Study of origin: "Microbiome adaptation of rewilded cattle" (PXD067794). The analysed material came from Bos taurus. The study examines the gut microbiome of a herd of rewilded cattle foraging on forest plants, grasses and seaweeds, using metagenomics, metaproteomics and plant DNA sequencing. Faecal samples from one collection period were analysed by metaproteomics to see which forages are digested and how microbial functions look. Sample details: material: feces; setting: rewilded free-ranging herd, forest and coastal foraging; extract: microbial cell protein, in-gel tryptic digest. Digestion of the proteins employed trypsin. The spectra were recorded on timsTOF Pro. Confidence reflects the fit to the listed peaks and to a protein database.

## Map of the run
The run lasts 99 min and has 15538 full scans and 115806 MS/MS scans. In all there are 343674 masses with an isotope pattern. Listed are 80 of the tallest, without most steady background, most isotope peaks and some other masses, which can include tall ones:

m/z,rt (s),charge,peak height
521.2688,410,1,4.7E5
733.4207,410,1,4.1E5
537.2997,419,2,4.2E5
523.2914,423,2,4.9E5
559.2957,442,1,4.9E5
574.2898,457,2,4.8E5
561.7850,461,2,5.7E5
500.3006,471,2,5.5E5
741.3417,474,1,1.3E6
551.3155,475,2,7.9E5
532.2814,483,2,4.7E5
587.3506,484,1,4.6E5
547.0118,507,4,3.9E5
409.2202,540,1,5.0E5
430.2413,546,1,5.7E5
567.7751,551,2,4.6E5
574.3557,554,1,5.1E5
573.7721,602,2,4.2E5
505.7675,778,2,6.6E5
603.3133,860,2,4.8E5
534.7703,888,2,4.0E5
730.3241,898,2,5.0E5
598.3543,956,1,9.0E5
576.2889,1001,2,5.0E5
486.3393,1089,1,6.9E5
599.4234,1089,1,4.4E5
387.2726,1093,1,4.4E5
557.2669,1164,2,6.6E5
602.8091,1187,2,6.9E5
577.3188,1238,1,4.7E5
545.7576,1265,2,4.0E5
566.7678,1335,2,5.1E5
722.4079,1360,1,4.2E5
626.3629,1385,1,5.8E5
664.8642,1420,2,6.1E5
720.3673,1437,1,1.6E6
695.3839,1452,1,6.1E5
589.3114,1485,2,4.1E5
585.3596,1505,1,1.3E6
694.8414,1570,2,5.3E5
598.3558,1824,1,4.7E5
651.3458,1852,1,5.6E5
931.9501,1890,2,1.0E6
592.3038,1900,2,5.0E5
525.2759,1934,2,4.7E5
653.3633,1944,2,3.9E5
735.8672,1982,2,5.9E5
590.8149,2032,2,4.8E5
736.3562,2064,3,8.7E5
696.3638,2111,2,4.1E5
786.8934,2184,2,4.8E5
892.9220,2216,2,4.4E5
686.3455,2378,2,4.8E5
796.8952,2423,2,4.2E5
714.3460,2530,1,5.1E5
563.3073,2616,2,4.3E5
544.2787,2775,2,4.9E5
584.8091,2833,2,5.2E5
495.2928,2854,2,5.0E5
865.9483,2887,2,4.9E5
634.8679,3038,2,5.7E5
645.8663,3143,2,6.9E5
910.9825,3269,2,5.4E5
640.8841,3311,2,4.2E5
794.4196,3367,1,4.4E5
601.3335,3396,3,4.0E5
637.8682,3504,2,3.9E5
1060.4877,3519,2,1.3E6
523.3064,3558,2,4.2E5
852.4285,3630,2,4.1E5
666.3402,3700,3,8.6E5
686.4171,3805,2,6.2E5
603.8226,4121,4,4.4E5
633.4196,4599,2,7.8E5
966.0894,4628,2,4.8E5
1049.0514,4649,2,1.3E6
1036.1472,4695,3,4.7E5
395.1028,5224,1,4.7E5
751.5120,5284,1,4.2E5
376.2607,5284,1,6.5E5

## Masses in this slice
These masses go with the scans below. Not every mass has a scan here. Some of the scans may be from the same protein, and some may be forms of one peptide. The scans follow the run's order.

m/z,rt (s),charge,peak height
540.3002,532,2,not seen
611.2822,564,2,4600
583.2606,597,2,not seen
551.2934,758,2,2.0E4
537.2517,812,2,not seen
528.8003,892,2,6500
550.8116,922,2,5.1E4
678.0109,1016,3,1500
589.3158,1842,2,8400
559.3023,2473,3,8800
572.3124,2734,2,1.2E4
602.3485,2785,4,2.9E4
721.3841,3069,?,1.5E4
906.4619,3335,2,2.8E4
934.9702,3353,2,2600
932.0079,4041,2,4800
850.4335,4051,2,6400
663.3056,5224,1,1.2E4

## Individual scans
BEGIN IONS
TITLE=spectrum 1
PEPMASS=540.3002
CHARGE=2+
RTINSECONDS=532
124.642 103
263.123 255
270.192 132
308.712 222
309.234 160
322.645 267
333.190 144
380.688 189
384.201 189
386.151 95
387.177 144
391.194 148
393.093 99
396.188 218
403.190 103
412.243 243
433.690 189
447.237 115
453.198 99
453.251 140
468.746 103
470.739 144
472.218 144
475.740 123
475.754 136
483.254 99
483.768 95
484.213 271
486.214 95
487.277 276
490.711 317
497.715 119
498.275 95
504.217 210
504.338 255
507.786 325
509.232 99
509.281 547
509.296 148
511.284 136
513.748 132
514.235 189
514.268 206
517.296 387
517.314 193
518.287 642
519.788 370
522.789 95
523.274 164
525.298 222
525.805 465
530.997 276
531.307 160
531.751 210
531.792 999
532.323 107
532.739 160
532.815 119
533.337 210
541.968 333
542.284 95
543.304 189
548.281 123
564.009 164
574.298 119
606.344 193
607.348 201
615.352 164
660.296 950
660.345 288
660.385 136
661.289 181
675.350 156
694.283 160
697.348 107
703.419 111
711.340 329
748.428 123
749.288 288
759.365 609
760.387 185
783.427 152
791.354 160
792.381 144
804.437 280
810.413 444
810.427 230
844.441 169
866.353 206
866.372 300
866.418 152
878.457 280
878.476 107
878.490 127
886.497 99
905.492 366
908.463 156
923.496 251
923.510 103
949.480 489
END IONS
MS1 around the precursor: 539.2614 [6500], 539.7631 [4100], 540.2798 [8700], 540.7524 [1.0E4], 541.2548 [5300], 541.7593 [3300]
Explained peaks: 333.190 -> y(3); 548.281 -> y(5); 711.340 -> y(6); 810.413 -> y(7); 483.768 -> y(8) 2+; 270.192 -> b(2); 532.323 -> b(4); 660.385 -> b(5); 804.437 -> b(7); 905.492 -> b(8); 453.251 -> b(8) 2+; 403.190 -> y(4)-NH3; 949.480 -> y(8)-NH3; 531.307 -> p-H2O 2+; 531.792 -> p-NH3 2+
First choice: LRVYQSGTR (prob. 0.99)
Protein: Fc gamma binding protein (FCGBP, A0AAA9SGY6)

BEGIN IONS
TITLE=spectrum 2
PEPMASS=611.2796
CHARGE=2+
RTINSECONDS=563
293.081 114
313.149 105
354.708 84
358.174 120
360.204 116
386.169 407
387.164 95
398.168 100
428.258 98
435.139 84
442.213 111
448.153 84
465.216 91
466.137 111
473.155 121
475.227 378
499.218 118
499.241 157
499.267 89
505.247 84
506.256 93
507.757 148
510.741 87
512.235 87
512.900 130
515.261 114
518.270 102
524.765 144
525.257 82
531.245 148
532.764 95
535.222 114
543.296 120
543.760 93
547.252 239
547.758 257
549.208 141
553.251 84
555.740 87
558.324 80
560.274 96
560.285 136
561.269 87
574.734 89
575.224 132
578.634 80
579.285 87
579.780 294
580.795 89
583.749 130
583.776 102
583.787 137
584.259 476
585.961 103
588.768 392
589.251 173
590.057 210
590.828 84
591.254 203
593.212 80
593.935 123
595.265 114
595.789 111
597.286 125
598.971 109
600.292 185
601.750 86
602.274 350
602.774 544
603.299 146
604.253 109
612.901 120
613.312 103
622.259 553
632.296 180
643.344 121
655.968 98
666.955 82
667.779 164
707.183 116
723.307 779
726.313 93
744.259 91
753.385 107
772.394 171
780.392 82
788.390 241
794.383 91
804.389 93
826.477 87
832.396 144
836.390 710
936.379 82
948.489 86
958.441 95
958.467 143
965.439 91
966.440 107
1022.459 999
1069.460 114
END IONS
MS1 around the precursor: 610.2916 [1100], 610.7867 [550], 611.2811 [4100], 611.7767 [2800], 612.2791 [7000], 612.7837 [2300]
Explained peaks: 360.204 -> y(3); 475.227 -> y(4); 622.259 -> y(5); 723.307 -> y(6); 836.390 -> y(7); 965.439 -> y(8); 1022.459 -> y(9); 547.252 -> y(10) 2+; 386.169 -> b(4); 499.241 -> b(5); 600.292 -> b(6); 604.253 -> y(5)-H2O; 772.394 -> y(7)-CH4SO; 958.467 -> y(9)-CH4SO; 358.174 -> a(4); 579.285 -> p-CH4SO 2+; 602.274 -> p-H2O 2+; 602.774 -> p-NH3 2+; 448.153 -> int M[+15.9949]DGQ; 547.758 -> y(10) 2+ isotope; 966.440 -> y(8) isotope
First choice: [+57.0215]-AAGELTM[+15.9949]DGQR (prob. 0.90)
Protein: Fc gamma binding protein (FCGBP, A0AAA9SGY6)

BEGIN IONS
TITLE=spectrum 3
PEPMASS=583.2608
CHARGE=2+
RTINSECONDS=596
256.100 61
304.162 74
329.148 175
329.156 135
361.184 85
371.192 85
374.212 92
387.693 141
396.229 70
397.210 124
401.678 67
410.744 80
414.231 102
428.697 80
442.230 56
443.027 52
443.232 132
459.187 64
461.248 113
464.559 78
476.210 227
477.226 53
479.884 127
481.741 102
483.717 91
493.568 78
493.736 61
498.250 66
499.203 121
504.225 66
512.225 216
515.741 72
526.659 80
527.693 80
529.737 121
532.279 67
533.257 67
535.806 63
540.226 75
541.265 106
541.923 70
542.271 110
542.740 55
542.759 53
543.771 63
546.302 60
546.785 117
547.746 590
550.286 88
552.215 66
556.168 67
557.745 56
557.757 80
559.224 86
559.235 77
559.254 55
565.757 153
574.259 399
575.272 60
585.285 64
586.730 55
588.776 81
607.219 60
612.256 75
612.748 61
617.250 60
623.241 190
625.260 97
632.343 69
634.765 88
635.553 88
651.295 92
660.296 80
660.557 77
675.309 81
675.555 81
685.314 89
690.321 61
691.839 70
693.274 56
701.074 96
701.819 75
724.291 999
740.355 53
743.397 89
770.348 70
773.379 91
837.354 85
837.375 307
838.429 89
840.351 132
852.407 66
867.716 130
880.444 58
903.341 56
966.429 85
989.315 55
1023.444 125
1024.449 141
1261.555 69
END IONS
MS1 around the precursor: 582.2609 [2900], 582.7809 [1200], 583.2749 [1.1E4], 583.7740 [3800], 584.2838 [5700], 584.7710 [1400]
Explained peaks: 304.162 -> y(2); 361.184 -> y(3); 476.210 -> y(4); 623.241 -> y(5); 724.291 -> y(6); 837.375 -> y(7); 966.429 -> y(8); 483.717 -> y(8) 2+; 1023.444 -> y(9); 512.225 -> y(9) 2+; 547.746 -> y(10) 2+; 329.148 -> b(4); 442.230 -> b(5); 690.321 -> b(7); 459.187 -> y(4)-NH3; 660.296 -> y(6)-CH4SO; 773.379 -> y(7)-CH4SO; 515.741 -> y(10)-CH4SO 2+; 574.259 -> p-H2O 2+; 371.192 -> int AGEL; 1024.449 -> y(9) isotope
First choice: AAGELTM[+15.9949]DGQ[+0.9840]R (prob. 0.98)
Protein: Fc gamma binding protein (FCGBP, A0AAA9SGY6)

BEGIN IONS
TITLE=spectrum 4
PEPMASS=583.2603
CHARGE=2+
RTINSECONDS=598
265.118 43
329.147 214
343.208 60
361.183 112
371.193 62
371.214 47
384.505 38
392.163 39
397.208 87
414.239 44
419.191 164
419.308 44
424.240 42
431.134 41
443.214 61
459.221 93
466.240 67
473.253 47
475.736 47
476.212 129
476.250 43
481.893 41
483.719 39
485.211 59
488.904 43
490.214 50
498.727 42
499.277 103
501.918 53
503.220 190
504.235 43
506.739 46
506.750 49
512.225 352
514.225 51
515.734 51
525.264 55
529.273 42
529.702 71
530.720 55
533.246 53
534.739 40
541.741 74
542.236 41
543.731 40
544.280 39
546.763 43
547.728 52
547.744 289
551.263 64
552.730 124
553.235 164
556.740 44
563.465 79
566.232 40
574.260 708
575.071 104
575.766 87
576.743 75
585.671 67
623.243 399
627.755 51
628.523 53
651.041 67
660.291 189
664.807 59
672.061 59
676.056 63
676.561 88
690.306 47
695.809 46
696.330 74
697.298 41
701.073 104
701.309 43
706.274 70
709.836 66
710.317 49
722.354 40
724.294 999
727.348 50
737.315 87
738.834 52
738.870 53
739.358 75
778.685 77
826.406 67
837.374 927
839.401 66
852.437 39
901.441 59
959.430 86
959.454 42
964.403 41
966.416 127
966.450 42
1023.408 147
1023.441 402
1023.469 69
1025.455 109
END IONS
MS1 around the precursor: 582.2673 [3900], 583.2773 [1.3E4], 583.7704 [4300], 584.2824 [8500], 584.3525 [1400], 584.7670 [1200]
The same precursor as scan 3 and at about the same time. Recurring here: that scan's y(5), y(6), y(7), y(8), y(8) 2+, y(9), y(9) 2+ and y(10) 2+.
Explained peaks: 361.183 -> y(3); 476.212 -> y(4); 623.243 -> y(5); 724.294 -> y(6); 837.374 -> y(7); 419.191 -> y(7) 2+; 966.416 -> y(8); 483.719 -> y(8) 2+; 1023.441 -> y(9); 512.225 -> y(9) 2+; 547.744 -> y(10) 2+; 329.147 -> b(4); 690.306 -> b(7); 660.291 -> y(6)-CH4SO; 706.274 -> y(6)-H2O; 503.220 -> y(9)-H2O 2+; 525.264 -> b(6)-H2O; 551.263 -> p-CH4SO 2+; 574.260 -> p-H2O 2+; 371.193 -> int AGEL
First choice: AAGELTM[+15.9949]DGQ[+0.9840]R (prob. 0.98)
Protein: Fc gamma binding protein (FCGBP, A0AAA9SGY6)

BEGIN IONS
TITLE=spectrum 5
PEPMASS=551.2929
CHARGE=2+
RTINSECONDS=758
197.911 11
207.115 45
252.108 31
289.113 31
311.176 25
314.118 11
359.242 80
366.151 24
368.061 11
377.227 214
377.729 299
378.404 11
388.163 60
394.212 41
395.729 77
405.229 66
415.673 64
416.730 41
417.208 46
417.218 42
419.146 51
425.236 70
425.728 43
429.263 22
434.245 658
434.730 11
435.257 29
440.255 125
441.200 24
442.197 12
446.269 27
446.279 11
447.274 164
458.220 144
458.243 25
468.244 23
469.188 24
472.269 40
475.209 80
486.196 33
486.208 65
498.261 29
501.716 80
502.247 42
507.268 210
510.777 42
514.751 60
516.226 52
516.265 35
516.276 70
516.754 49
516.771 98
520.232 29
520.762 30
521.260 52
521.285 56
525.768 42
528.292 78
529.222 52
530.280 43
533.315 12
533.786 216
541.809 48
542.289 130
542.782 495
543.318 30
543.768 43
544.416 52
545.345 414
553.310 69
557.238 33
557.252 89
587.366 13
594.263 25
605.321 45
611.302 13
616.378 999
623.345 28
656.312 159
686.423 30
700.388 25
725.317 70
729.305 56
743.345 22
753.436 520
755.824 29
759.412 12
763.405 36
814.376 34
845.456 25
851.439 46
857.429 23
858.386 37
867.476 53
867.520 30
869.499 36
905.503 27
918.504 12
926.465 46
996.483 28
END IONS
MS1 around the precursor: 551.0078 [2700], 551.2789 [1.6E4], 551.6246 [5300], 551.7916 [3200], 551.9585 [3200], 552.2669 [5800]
Explained peaks: 359.242 -> y(3); 446.269 -> y(4); 545.345 -> y(5); 616.378 -> y(6); 753.436 -> y(7); 377.227 -> y(7) 2+; 867.476 -> y(8); 434.245 -> y(8) 2+; 486.208 -> b(4); 557.252 -> b(5); 656.312 -> b(6); 743.345 -> b(7); 425.236 -> y(8)-H2O 2+; 425.728 -> y(8)-NH3 2+; 507.268 -> y(9)-NH3 2+; 469.188 -> b(4)-NH3; 207.115 -> a(2); 542.289 -> p-H2O 2+; 542.782 -> p-NH3 2+; 252.108 -> int NH
First choice: AYNHAVSLAR (prob. 0.99)
Protein: Fc gamma binding protein (FCGBP, A0AAA9SGY6)

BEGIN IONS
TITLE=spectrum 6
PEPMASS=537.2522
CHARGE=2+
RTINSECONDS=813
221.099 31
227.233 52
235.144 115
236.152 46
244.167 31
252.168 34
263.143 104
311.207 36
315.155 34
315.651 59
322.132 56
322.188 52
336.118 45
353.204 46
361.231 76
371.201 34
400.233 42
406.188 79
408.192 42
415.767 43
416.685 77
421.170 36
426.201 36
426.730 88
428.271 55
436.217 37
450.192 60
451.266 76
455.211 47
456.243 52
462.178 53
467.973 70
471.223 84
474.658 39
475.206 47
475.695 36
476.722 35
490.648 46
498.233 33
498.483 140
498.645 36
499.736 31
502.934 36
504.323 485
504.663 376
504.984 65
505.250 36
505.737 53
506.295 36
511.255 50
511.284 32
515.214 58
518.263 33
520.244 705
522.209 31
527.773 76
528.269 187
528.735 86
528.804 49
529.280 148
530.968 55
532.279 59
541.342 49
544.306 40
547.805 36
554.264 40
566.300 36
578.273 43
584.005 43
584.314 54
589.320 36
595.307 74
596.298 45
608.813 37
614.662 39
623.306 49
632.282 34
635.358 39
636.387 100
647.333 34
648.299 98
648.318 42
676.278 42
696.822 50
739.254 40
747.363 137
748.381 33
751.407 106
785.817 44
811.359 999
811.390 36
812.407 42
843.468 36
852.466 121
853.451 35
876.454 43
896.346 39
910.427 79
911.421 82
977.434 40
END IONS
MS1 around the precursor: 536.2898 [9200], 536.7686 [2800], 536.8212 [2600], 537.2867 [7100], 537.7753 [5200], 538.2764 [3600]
Explained peaks: 520.244 -> y(4); 648.299 -> y(5); 811.359 -> y(6); 406.188 -> y(6) 2+; 910.427 -> y(7); 263.143 -> b(2); 426.201 -> b(3); 554.264 -> b(4); 456.243 -> y(4)-CH4SO; 315.651 -> y(5)-H2O 2+; 747.363 -> y(6)-CH4SO; 408.192 -> b(3)-H2O; 235.144 -> a(2); 505.250 -> p-CH4SO 2+; 528.735 -> p-NH3 2+
First choice: YVYQPM[+15.9949]EK (prob. 0.90)
Protein: Coatomer subunit delta (ARCN1, P53619)

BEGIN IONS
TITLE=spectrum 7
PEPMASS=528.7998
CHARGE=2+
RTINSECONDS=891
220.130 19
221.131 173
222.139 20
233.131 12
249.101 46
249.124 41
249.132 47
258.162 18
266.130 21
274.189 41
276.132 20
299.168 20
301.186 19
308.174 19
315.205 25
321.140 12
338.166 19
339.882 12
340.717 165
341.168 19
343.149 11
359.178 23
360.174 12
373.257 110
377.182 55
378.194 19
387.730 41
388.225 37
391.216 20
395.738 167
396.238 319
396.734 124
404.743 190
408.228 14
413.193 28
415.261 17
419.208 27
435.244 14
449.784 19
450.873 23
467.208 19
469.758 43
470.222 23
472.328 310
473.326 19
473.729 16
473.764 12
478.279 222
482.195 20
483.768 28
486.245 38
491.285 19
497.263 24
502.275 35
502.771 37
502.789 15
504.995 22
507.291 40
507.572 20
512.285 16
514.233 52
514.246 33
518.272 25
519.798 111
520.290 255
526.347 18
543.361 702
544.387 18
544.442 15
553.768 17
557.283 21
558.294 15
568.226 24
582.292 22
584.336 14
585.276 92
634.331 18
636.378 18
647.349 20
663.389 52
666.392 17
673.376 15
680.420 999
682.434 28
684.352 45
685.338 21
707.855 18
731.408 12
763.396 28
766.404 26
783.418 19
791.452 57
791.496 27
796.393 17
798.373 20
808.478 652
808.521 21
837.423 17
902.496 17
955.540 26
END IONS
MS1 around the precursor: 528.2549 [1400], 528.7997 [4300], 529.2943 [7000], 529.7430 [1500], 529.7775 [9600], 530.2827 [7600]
Explained peaks: 274.189 -> y(2); 373.257 -> y(3); 472.328 -> y(4); 543.361 -> y(5); 680.420 -> y(6); 340.717 -> y(6) 2+; 808.478 -> y(7); 404.743 -> y(7) 2+; 955.540 -> y(8); 478.279 -> y(8) 2+; 249.124 -> b(2); 377.182 -> b(3); 514.246 -> b(4); 585.276 -> b(5); 684.352 -> b(6); 783.418 -> b(7); 663.389 -> y(6)-NH3; 791.452 -> y(7)-NH3; 469.758 -> y(8)-NH3 2+; 359.178 -> b(3)-H2O; 221.131 -> a(2); 486.245 -> a(4); 557.283 -> a(5); 519.798 -> p-H2O 2+; 520.290 -> p-NH3 2+; 308.174 -> int HAV; 413.193 -> int FQH
First choice: TFQHAVVVR (prob. 0.99)
Protein: Fc gamma binding protein (FCGBP, A0AAA9SGY6)

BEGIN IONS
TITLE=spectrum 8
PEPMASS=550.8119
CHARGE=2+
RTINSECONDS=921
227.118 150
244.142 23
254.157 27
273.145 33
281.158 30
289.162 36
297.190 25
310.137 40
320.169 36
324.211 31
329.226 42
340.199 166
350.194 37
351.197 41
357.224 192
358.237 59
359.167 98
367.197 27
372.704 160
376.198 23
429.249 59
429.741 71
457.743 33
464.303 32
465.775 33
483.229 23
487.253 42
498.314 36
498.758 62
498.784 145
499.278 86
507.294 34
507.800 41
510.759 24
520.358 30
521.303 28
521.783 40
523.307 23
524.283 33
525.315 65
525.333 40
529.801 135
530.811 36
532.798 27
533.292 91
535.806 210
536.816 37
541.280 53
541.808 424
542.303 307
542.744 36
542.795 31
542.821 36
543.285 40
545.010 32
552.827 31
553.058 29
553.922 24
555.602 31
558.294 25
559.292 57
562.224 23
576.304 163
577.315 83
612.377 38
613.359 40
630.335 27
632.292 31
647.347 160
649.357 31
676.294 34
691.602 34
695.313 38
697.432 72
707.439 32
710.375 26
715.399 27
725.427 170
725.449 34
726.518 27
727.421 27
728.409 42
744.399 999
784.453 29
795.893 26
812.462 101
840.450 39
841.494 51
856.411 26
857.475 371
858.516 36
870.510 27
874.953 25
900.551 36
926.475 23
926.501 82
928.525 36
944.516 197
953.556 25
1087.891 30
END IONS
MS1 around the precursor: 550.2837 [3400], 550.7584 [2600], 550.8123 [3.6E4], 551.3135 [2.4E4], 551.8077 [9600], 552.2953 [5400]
Explained peaks: 289.162 -> y(3); 376.198 -> y(4); 576.304 -> y(6); 647.347 -> y(7); 744.399 -> y(8); 372.704 -> y(8) 2+; 857.475 -> y(9); 429.249 -> y(9) 2+; 507.294 -> y(10) 2+; 244.142 -> b(2); 357.224 -> b(3); 525.315 -> b(5); 725.427 -> b(7); 812.462 -> b(8); 926.501 -> b(10); 359.167 -> y(4)-NH3; 558.294 -> y(6)-H2O; 559.292 -> y(6)-NH3; 840.450 -> y(9)-NH3; 498.784 -> y(10)-NH3 2+; 227.118 -> b(2)-NH3; 340.199 -> b(3)-NH3; 254.157 -> b(5)-H2O 2+; 329.226 -> a(3); 697.432 -> a(7); 541.808 -> p-H2O 2+; 542.303 -> p-NH3 2+; 507.800 -> y(10) 2+ isotope
First choice: SRLPASLSGGR (prob. 0.99)
Protein: Fc gamma binding protein (FCGBP, A0AAA9SGY6)

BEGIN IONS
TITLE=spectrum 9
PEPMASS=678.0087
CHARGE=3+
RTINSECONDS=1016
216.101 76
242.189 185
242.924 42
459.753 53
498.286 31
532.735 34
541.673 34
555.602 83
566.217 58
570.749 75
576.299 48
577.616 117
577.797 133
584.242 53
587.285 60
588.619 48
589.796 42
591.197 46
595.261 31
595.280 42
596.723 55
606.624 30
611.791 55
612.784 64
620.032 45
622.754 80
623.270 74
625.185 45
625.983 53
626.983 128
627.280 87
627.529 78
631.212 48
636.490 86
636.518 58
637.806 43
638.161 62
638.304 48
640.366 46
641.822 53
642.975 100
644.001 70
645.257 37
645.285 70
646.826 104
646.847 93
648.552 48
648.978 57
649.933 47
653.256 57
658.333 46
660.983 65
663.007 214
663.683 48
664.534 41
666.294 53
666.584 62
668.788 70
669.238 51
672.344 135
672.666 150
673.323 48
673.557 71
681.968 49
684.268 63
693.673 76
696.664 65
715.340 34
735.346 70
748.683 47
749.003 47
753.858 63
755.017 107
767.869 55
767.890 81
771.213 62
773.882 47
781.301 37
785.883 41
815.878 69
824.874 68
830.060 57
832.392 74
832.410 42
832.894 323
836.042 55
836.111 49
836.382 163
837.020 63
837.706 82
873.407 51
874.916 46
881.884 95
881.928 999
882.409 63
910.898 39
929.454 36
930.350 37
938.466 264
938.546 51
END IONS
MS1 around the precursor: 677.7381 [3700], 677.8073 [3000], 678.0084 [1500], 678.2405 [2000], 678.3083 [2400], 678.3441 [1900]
Explained peaks: 577.797 -> y(10) 2+; 767.869 -> y(13) 2+; 832.392 -> y(14) 2+; 881.928 -> y(15) 2+; 938.466 -> y(16) 2+; 625.983 -> y(16) 3+; 498.286 -> b(4); 589.796 -> b(10) 2+; 929.454 -> b(16) 2+; 873.407 -> y(15)-NH3 2+
First choice: [+57.0215]-VLVENEHRGSQTVSYTR (prob. 0.35)
Protein: Fc gamma binding protein (FCGBP, A0AAA9SGY6), if the peptide is right

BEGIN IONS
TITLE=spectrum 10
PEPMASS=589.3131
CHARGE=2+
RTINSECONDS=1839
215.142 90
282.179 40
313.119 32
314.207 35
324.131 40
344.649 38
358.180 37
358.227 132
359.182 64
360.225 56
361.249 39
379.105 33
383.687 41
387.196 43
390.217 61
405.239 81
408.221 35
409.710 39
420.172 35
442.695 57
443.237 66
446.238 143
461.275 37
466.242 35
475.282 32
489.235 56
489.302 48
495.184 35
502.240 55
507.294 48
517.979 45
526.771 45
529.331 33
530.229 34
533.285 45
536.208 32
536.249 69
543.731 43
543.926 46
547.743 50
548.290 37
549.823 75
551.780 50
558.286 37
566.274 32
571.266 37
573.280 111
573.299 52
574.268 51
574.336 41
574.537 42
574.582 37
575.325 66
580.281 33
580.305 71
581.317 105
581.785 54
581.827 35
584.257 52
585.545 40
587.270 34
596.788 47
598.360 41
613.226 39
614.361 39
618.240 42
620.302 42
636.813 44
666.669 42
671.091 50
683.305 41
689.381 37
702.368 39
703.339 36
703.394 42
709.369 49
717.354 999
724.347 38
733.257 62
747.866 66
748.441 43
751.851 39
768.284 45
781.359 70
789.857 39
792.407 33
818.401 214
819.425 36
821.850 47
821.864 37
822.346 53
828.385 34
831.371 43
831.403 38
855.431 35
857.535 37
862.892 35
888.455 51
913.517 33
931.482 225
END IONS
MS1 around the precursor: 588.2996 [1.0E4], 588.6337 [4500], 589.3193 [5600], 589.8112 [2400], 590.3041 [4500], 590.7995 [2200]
Explained peaks: 446.238 -> y(4); 620.302 -> y(6); 717.354 -> y(7); 359.182 -> y(7) 2+; 818.401 -> y(8); 409.710 -> y(8) 2+; 931.482 -> y(9); 466.242 -> y(9) 2+; 360.225 -> b(3); 461.275 -> b(4); 580.305 -> p-H2O 2+; 314.207 -> int VLT
First choice: FVLTPSSPSSR (prob. 0.98)
Protein: Fc gamma binding protein (FCGBP, A0AAA9SGY6)

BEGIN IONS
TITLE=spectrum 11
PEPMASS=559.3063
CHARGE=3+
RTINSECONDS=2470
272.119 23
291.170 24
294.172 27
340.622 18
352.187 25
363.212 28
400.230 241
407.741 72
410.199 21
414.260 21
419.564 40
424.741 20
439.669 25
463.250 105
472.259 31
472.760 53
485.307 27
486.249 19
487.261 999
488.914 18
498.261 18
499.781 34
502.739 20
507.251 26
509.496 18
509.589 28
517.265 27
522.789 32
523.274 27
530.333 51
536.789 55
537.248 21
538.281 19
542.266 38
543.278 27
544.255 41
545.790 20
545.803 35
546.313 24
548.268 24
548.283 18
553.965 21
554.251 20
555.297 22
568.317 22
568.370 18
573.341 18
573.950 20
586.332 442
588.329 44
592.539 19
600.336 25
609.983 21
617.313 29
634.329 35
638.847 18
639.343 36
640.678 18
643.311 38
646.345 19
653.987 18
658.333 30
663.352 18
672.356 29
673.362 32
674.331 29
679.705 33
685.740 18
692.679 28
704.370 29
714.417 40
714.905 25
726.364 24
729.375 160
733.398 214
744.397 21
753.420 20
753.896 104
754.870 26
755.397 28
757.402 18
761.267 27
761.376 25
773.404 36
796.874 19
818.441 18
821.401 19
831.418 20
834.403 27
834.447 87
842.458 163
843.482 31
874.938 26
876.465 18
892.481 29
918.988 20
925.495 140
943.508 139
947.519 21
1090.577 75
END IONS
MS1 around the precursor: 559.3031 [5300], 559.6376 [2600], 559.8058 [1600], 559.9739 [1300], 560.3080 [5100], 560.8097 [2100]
Explained peaks: 400.230 -> y(4); 487.261 -> y(5); 586.332 -> y(6); 733.398 -> y(7); 834.447 -> y(8); 947.519 -> y(9); 485.307 -> b(5); 600.336 -> b(6); 729.375 -> b(7); 842.458 -> b(8); 943.508 -> b(9); 472.259 -> b(9) 2+; 1090.577 -> b(10); 545.790 -> b(10) 2+; 638.847 -> b(12) 2+; 568.317 -> y(6)-H2O; 744.397 -> y(14)-H2O 2+; 925.495 -> b(9)-H2O; 463.250 -> b(9)-H2O 2+; 536.789 -> b(10)-H2O 2+
First choice: GIVSKDEITFVSGAPR (prob. 0.99)
Protein: Integrin alpha-6 (ITGA6, E1BFQ6)

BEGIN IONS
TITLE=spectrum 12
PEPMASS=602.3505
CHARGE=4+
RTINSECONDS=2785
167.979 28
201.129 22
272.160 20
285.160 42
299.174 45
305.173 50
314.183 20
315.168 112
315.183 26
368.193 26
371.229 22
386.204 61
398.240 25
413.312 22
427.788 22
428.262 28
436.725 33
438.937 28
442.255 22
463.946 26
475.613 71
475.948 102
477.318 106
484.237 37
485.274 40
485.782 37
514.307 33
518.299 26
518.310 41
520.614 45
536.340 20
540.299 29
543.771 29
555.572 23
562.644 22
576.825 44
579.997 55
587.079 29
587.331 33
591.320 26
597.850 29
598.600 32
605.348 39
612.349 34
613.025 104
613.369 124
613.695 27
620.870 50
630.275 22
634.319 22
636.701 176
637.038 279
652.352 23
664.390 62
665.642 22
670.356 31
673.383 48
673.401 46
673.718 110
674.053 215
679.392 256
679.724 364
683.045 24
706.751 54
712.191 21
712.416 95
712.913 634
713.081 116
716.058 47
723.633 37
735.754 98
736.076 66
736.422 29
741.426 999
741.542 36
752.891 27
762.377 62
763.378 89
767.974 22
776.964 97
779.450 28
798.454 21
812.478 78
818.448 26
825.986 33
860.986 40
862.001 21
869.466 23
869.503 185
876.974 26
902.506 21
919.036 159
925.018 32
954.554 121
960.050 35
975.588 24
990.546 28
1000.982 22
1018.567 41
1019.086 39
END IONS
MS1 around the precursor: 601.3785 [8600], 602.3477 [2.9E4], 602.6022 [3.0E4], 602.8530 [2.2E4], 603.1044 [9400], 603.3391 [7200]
Explained peaks: 427.788 -> y(7) 2+; 477.318 -> y(8) 2+; 620.870 -> y(11) 2+; 664.390 -> y(12) 2+; 712.913 -> y(13) 2+; 475.613 -> y(13) 3+; 776.964 -> y(14) 2+; 518.310 -> y(14) 3+; 812.478 -> y(15) 2+; 869.503 -> y(16) 2+; 579.997 -> y(16) 3+; 919.036 -> y(17) 2+; 613.025 -> y(17) 3+; 954.554 -> y(18) 2+; 636.701 -> y(18) 3+; 712.416 -> y(20) 3+; 741.426 -> y(21) 3+; 272.160 -> b(3); 371.229 -> b(4); 1018.567 -> b(20) 2+; 679.392 -> b(20) 3+; 612.349 -> y(11)-NH3 2+; 860.986 -> y(16)-NH3 2+; 818.448 -> b(17)-H2O 2+; 597.850 -> p-H2O 4+; 299.174 -> int VQA; 314.183 -> int NAK; 315.168 -> int SVQ; 386.204 -> int SVQA; 398.240 -> int VQAV; 475.948 -> y(13) 3+ isotope; 637.038 -> y(18) 3+ isotope; 679.724 -> b(20) 3+ isotope
First choice: AISVQAVNAKPSTADVTLLRPVR (prob. 0.99)
Protein: Fc gamma binding protein (FCGBP, A0AAA9SGY6)

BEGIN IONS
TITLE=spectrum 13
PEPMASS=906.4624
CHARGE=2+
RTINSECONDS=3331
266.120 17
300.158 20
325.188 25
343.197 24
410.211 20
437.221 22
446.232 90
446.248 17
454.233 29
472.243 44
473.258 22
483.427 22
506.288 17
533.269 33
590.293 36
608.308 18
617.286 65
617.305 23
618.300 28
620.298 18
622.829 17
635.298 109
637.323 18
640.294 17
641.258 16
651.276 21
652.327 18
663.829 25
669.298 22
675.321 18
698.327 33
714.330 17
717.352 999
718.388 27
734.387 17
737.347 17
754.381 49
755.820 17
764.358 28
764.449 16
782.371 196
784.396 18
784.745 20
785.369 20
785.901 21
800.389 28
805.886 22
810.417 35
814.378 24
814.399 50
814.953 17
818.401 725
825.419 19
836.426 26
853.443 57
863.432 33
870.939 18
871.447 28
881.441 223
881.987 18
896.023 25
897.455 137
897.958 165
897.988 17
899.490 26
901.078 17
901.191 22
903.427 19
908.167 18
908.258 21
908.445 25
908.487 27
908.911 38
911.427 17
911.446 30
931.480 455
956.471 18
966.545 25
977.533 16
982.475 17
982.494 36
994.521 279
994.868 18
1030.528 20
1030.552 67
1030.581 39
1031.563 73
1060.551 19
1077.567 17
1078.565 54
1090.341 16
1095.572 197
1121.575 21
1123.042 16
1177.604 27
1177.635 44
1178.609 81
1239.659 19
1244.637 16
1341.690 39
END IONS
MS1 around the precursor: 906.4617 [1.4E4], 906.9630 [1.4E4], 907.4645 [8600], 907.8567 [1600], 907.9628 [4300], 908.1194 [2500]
Against scan 10, this peptide measures about 634.30 Da heavier. The peaks in common include scan 10's y(4), y(6), y(7), y(8) and y(9). Moved by the same mass: that scan's b(3) to 994.521 (b(9) here), b(4) to 1095.572 (b(10) here).
Explained peaks: 446.232 -> y(4); 533.269 -> y(5); 620.298 -> y(6); 717.352 -> y(7); 818.401 -> y(8); 931.480 -> y(9); 1030.552 -> y(10); 1177.635 -> y(11); 785.901 -> y(14) 2+; 814.399 -> y(15) 2+; 870.939 -> y(16) 2+; 343.197 -> b(4); 472.243 -> b(5); 635.298 -> b(6); 782.371 -> b(7); 881.441 -> b(8); 994.521 -> b(9); 1095.572 -> b(10); 800.389 -> y(8)-H2O; 805.886 -> y(15)-NH3 2+; 325.188 -> b(4)-H2O; 454.233 -> b(5)-H2O; 617.286 -> b(6)-H2O; 764.358 -> b(7)-H2O; 863.432 -> b(8)-H2O; 1077.567 -> b(10)-H2O; 754.381 -> a(7); 853.443 -> a(8); 897.455 -> p-H2O 2+; 897.958 -> p-NH3 2+; 410.211 -> int YFV; 871.447 -> y(16) 2+ isotope; 1031.563 -> y(10) isotope
First choice: ALGTEYFVLTPSSPSSR (prob. 0.99)
Protein: Fc gamma binding protein (FCGBP, A0AAA9SGY6)

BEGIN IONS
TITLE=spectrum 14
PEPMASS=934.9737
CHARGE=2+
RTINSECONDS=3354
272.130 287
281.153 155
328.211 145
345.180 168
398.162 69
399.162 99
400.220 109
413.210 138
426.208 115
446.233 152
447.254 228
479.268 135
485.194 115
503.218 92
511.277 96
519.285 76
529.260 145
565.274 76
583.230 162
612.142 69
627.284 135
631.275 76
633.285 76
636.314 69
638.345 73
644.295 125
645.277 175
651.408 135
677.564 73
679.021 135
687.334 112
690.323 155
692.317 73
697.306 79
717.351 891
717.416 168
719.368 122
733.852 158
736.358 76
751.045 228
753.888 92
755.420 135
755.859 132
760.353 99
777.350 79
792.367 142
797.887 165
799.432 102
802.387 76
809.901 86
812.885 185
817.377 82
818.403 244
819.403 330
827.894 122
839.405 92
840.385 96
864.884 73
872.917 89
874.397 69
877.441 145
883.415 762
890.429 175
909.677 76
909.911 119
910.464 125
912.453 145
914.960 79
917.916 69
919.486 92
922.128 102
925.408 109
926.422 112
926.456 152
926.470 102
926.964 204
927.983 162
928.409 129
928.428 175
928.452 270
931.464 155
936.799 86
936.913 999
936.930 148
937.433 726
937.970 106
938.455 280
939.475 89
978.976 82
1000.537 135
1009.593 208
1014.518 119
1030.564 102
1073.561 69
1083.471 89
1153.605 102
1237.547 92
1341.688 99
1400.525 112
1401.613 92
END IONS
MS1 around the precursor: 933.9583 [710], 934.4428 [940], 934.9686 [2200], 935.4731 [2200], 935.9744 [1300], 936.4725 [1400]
Explained peaks: 446.233 -> y(4); 717.351 -> y(7); 818.403 -> y(8); 1030.564 -> y(10); 400.220 -> b(4); 529.260 -> b(5); 692.317 -> b(6); 839.405 -> b(7); 938.455 -> b(8); 910.464 -> a(8); 926.456 -> p-NH3 2+; 926.964 -> p-NH3 2+ isotope
First choice: [+57.0215]-ALGTEYFVLTPSSPSSR (prob. 0.40)
Protein: Fc gamma binding protein (FCGBP, A0AAA9SGY6), if the peptide is right

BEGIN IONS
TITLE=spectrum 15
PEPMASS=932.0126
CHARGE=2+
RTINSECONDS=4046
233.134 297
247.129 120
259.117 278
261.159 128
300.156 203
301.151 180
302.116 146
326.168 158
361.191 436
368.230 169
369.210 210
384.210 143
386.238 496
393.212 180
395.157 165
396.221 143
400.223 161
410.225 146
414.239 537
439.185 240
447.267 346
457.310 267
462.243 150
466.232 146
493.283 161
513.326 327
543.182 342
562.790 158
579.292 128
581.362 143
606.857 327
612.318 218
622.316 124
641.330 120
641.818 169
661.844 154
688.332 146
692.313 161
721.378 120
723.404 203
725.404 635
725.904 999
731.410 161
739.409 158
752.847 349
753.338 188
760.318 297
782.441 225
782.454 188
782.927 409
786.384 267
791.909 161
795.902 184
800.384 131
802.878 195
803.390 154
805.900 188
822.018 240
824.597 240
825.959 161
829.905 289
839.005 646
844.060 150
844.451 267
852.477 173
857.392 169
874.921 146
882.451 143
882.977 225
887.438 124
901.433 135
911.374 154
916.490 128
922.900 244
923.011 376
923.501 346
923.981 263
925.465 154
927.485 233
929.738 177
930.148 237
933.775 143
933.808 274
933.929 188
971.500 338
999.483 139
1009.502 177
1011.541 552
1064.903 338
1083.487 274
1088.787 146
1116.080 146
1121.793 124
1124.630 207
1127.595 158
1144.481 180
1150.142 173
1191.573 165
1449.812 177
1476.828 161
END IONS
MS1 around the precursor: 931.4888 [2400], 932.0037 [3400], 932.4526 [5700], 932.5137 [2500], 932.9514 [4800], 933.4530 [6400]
Explained peaks: 688.332 -> y(6); 1011.541 -> y(9); 1124.630 -> y(10); 1449.812 -> y(13); 725.404 -> y(13) 2+; 301.151 -> b(3); 414.239 -> b(4); 739.409 -> b(7); 852.477 -> b(8); 396.221 -> b(4)-H2O; 493.283 -> b(5)-H2O; 622.316 -> b(6)-H2O; 721.378 -> b(7)-H2O; 923.011 -> p-H2O 2+; 923.501 -> p-NH3 2+; 725.904 -> y(13) 2+ isotope
First choice: VNSLPEVLPILNSNEPK (prob. 0.90)
Protein: Integrin alpha-6 (ITGA6, E1BFQ6)

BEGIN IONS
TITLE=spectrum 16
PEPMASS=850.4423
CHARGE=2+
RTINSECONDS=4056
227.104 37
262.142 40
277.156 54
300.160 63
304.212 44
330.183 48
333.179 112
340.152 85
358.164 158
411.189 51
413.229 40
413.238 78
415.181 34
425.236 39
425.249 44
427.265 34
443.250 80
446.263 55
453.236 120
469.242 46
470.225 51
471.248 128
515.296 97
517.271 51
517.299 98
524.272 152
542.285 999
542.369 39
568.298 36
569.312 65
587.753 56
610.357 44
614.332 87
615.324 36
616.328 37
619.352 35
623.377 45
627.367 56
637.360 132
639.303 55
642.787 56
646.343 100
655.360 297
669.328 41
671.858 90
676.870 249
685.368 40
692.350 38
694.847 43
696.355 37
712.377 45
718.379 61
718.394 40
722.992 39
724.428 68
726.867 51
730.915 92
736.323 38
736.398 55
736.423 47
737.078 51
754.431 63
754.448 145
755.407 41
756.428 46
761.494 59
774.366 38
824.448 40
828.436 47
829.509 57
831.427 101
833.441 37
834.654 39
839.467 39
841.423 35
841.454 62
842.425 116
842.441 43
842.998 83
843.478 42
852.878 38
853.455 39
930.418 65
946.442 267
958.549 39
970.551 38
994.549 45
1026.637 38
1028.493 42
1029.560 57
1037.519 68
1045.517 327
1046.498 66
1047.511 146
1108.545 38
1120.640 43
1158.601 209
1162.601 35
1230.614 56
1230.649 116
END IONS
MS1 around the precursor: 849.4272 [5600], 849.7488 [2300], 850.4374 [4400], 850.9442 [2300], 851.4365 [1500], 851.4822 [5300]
Explained peaks: no assignments
First choice: unassigned

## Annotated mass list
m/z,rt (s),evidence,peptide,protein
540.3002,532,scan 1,LRVYQSGTR,FCGBP
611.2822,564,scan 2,[+57.0215]-AAGELTM[+15.9949]DGQR,FCGBP
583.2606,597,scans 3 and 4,AAGELTM[+15.9949]DGQ[+0.9840]R,FCGBP
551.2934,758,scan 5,AYNHAVSLAR,FCGBP
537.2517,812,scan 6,YVYQPM[+15.9949]EK,ARCN1
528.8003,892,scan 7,TFQHAVVVR,FCGBP
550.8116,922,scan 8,SRLPASLSGGR,FCGBP
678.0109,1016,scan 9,[+57.0215]-VLVENEHRGSQTVSYTR (only a guess),"FCGBP, if the peptide is right"
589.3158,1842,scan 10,FVLTPSSPSSR,FCGBP
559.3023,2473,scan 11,GIVSKDEITFVSGAPR,ITGA6
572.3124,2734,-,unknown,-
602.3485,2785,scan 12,AISVQAVNAKPSTADVTLLRPVR,FCGBP
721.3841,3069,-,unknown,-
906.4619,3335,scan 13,ALGTEYFVLTPSSPSSR,FCGBP
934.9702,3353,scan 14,[+57.0215]-ALGTEYFVLTPSSPSSR (only a guess),"FCGBP, if the peptide is right"
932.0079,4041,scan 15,VNSLPEVLPILNSNEPK,ITGA6
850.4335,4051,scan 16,unknown,-
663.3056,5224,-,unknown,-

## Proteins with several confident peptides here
- Scans 1, 2, 3, 4, 5, 7, 8, 10, 12 and 13: 8 peptides of Fc gamma binding protein (FCGBP, A0AAA9SGY6). These scans cover residues 103-111, 115-154, 366-376, 534-543 and 556-575 of its 3001 residues. Scans 9 and 14 may belong here too.
- Scans 11 and 15: 2 peptides of Integrin alpha-6 (ITGA6, E1BFQ6). These scans cover residues 306-321 and 636-652 of its 1130 residues.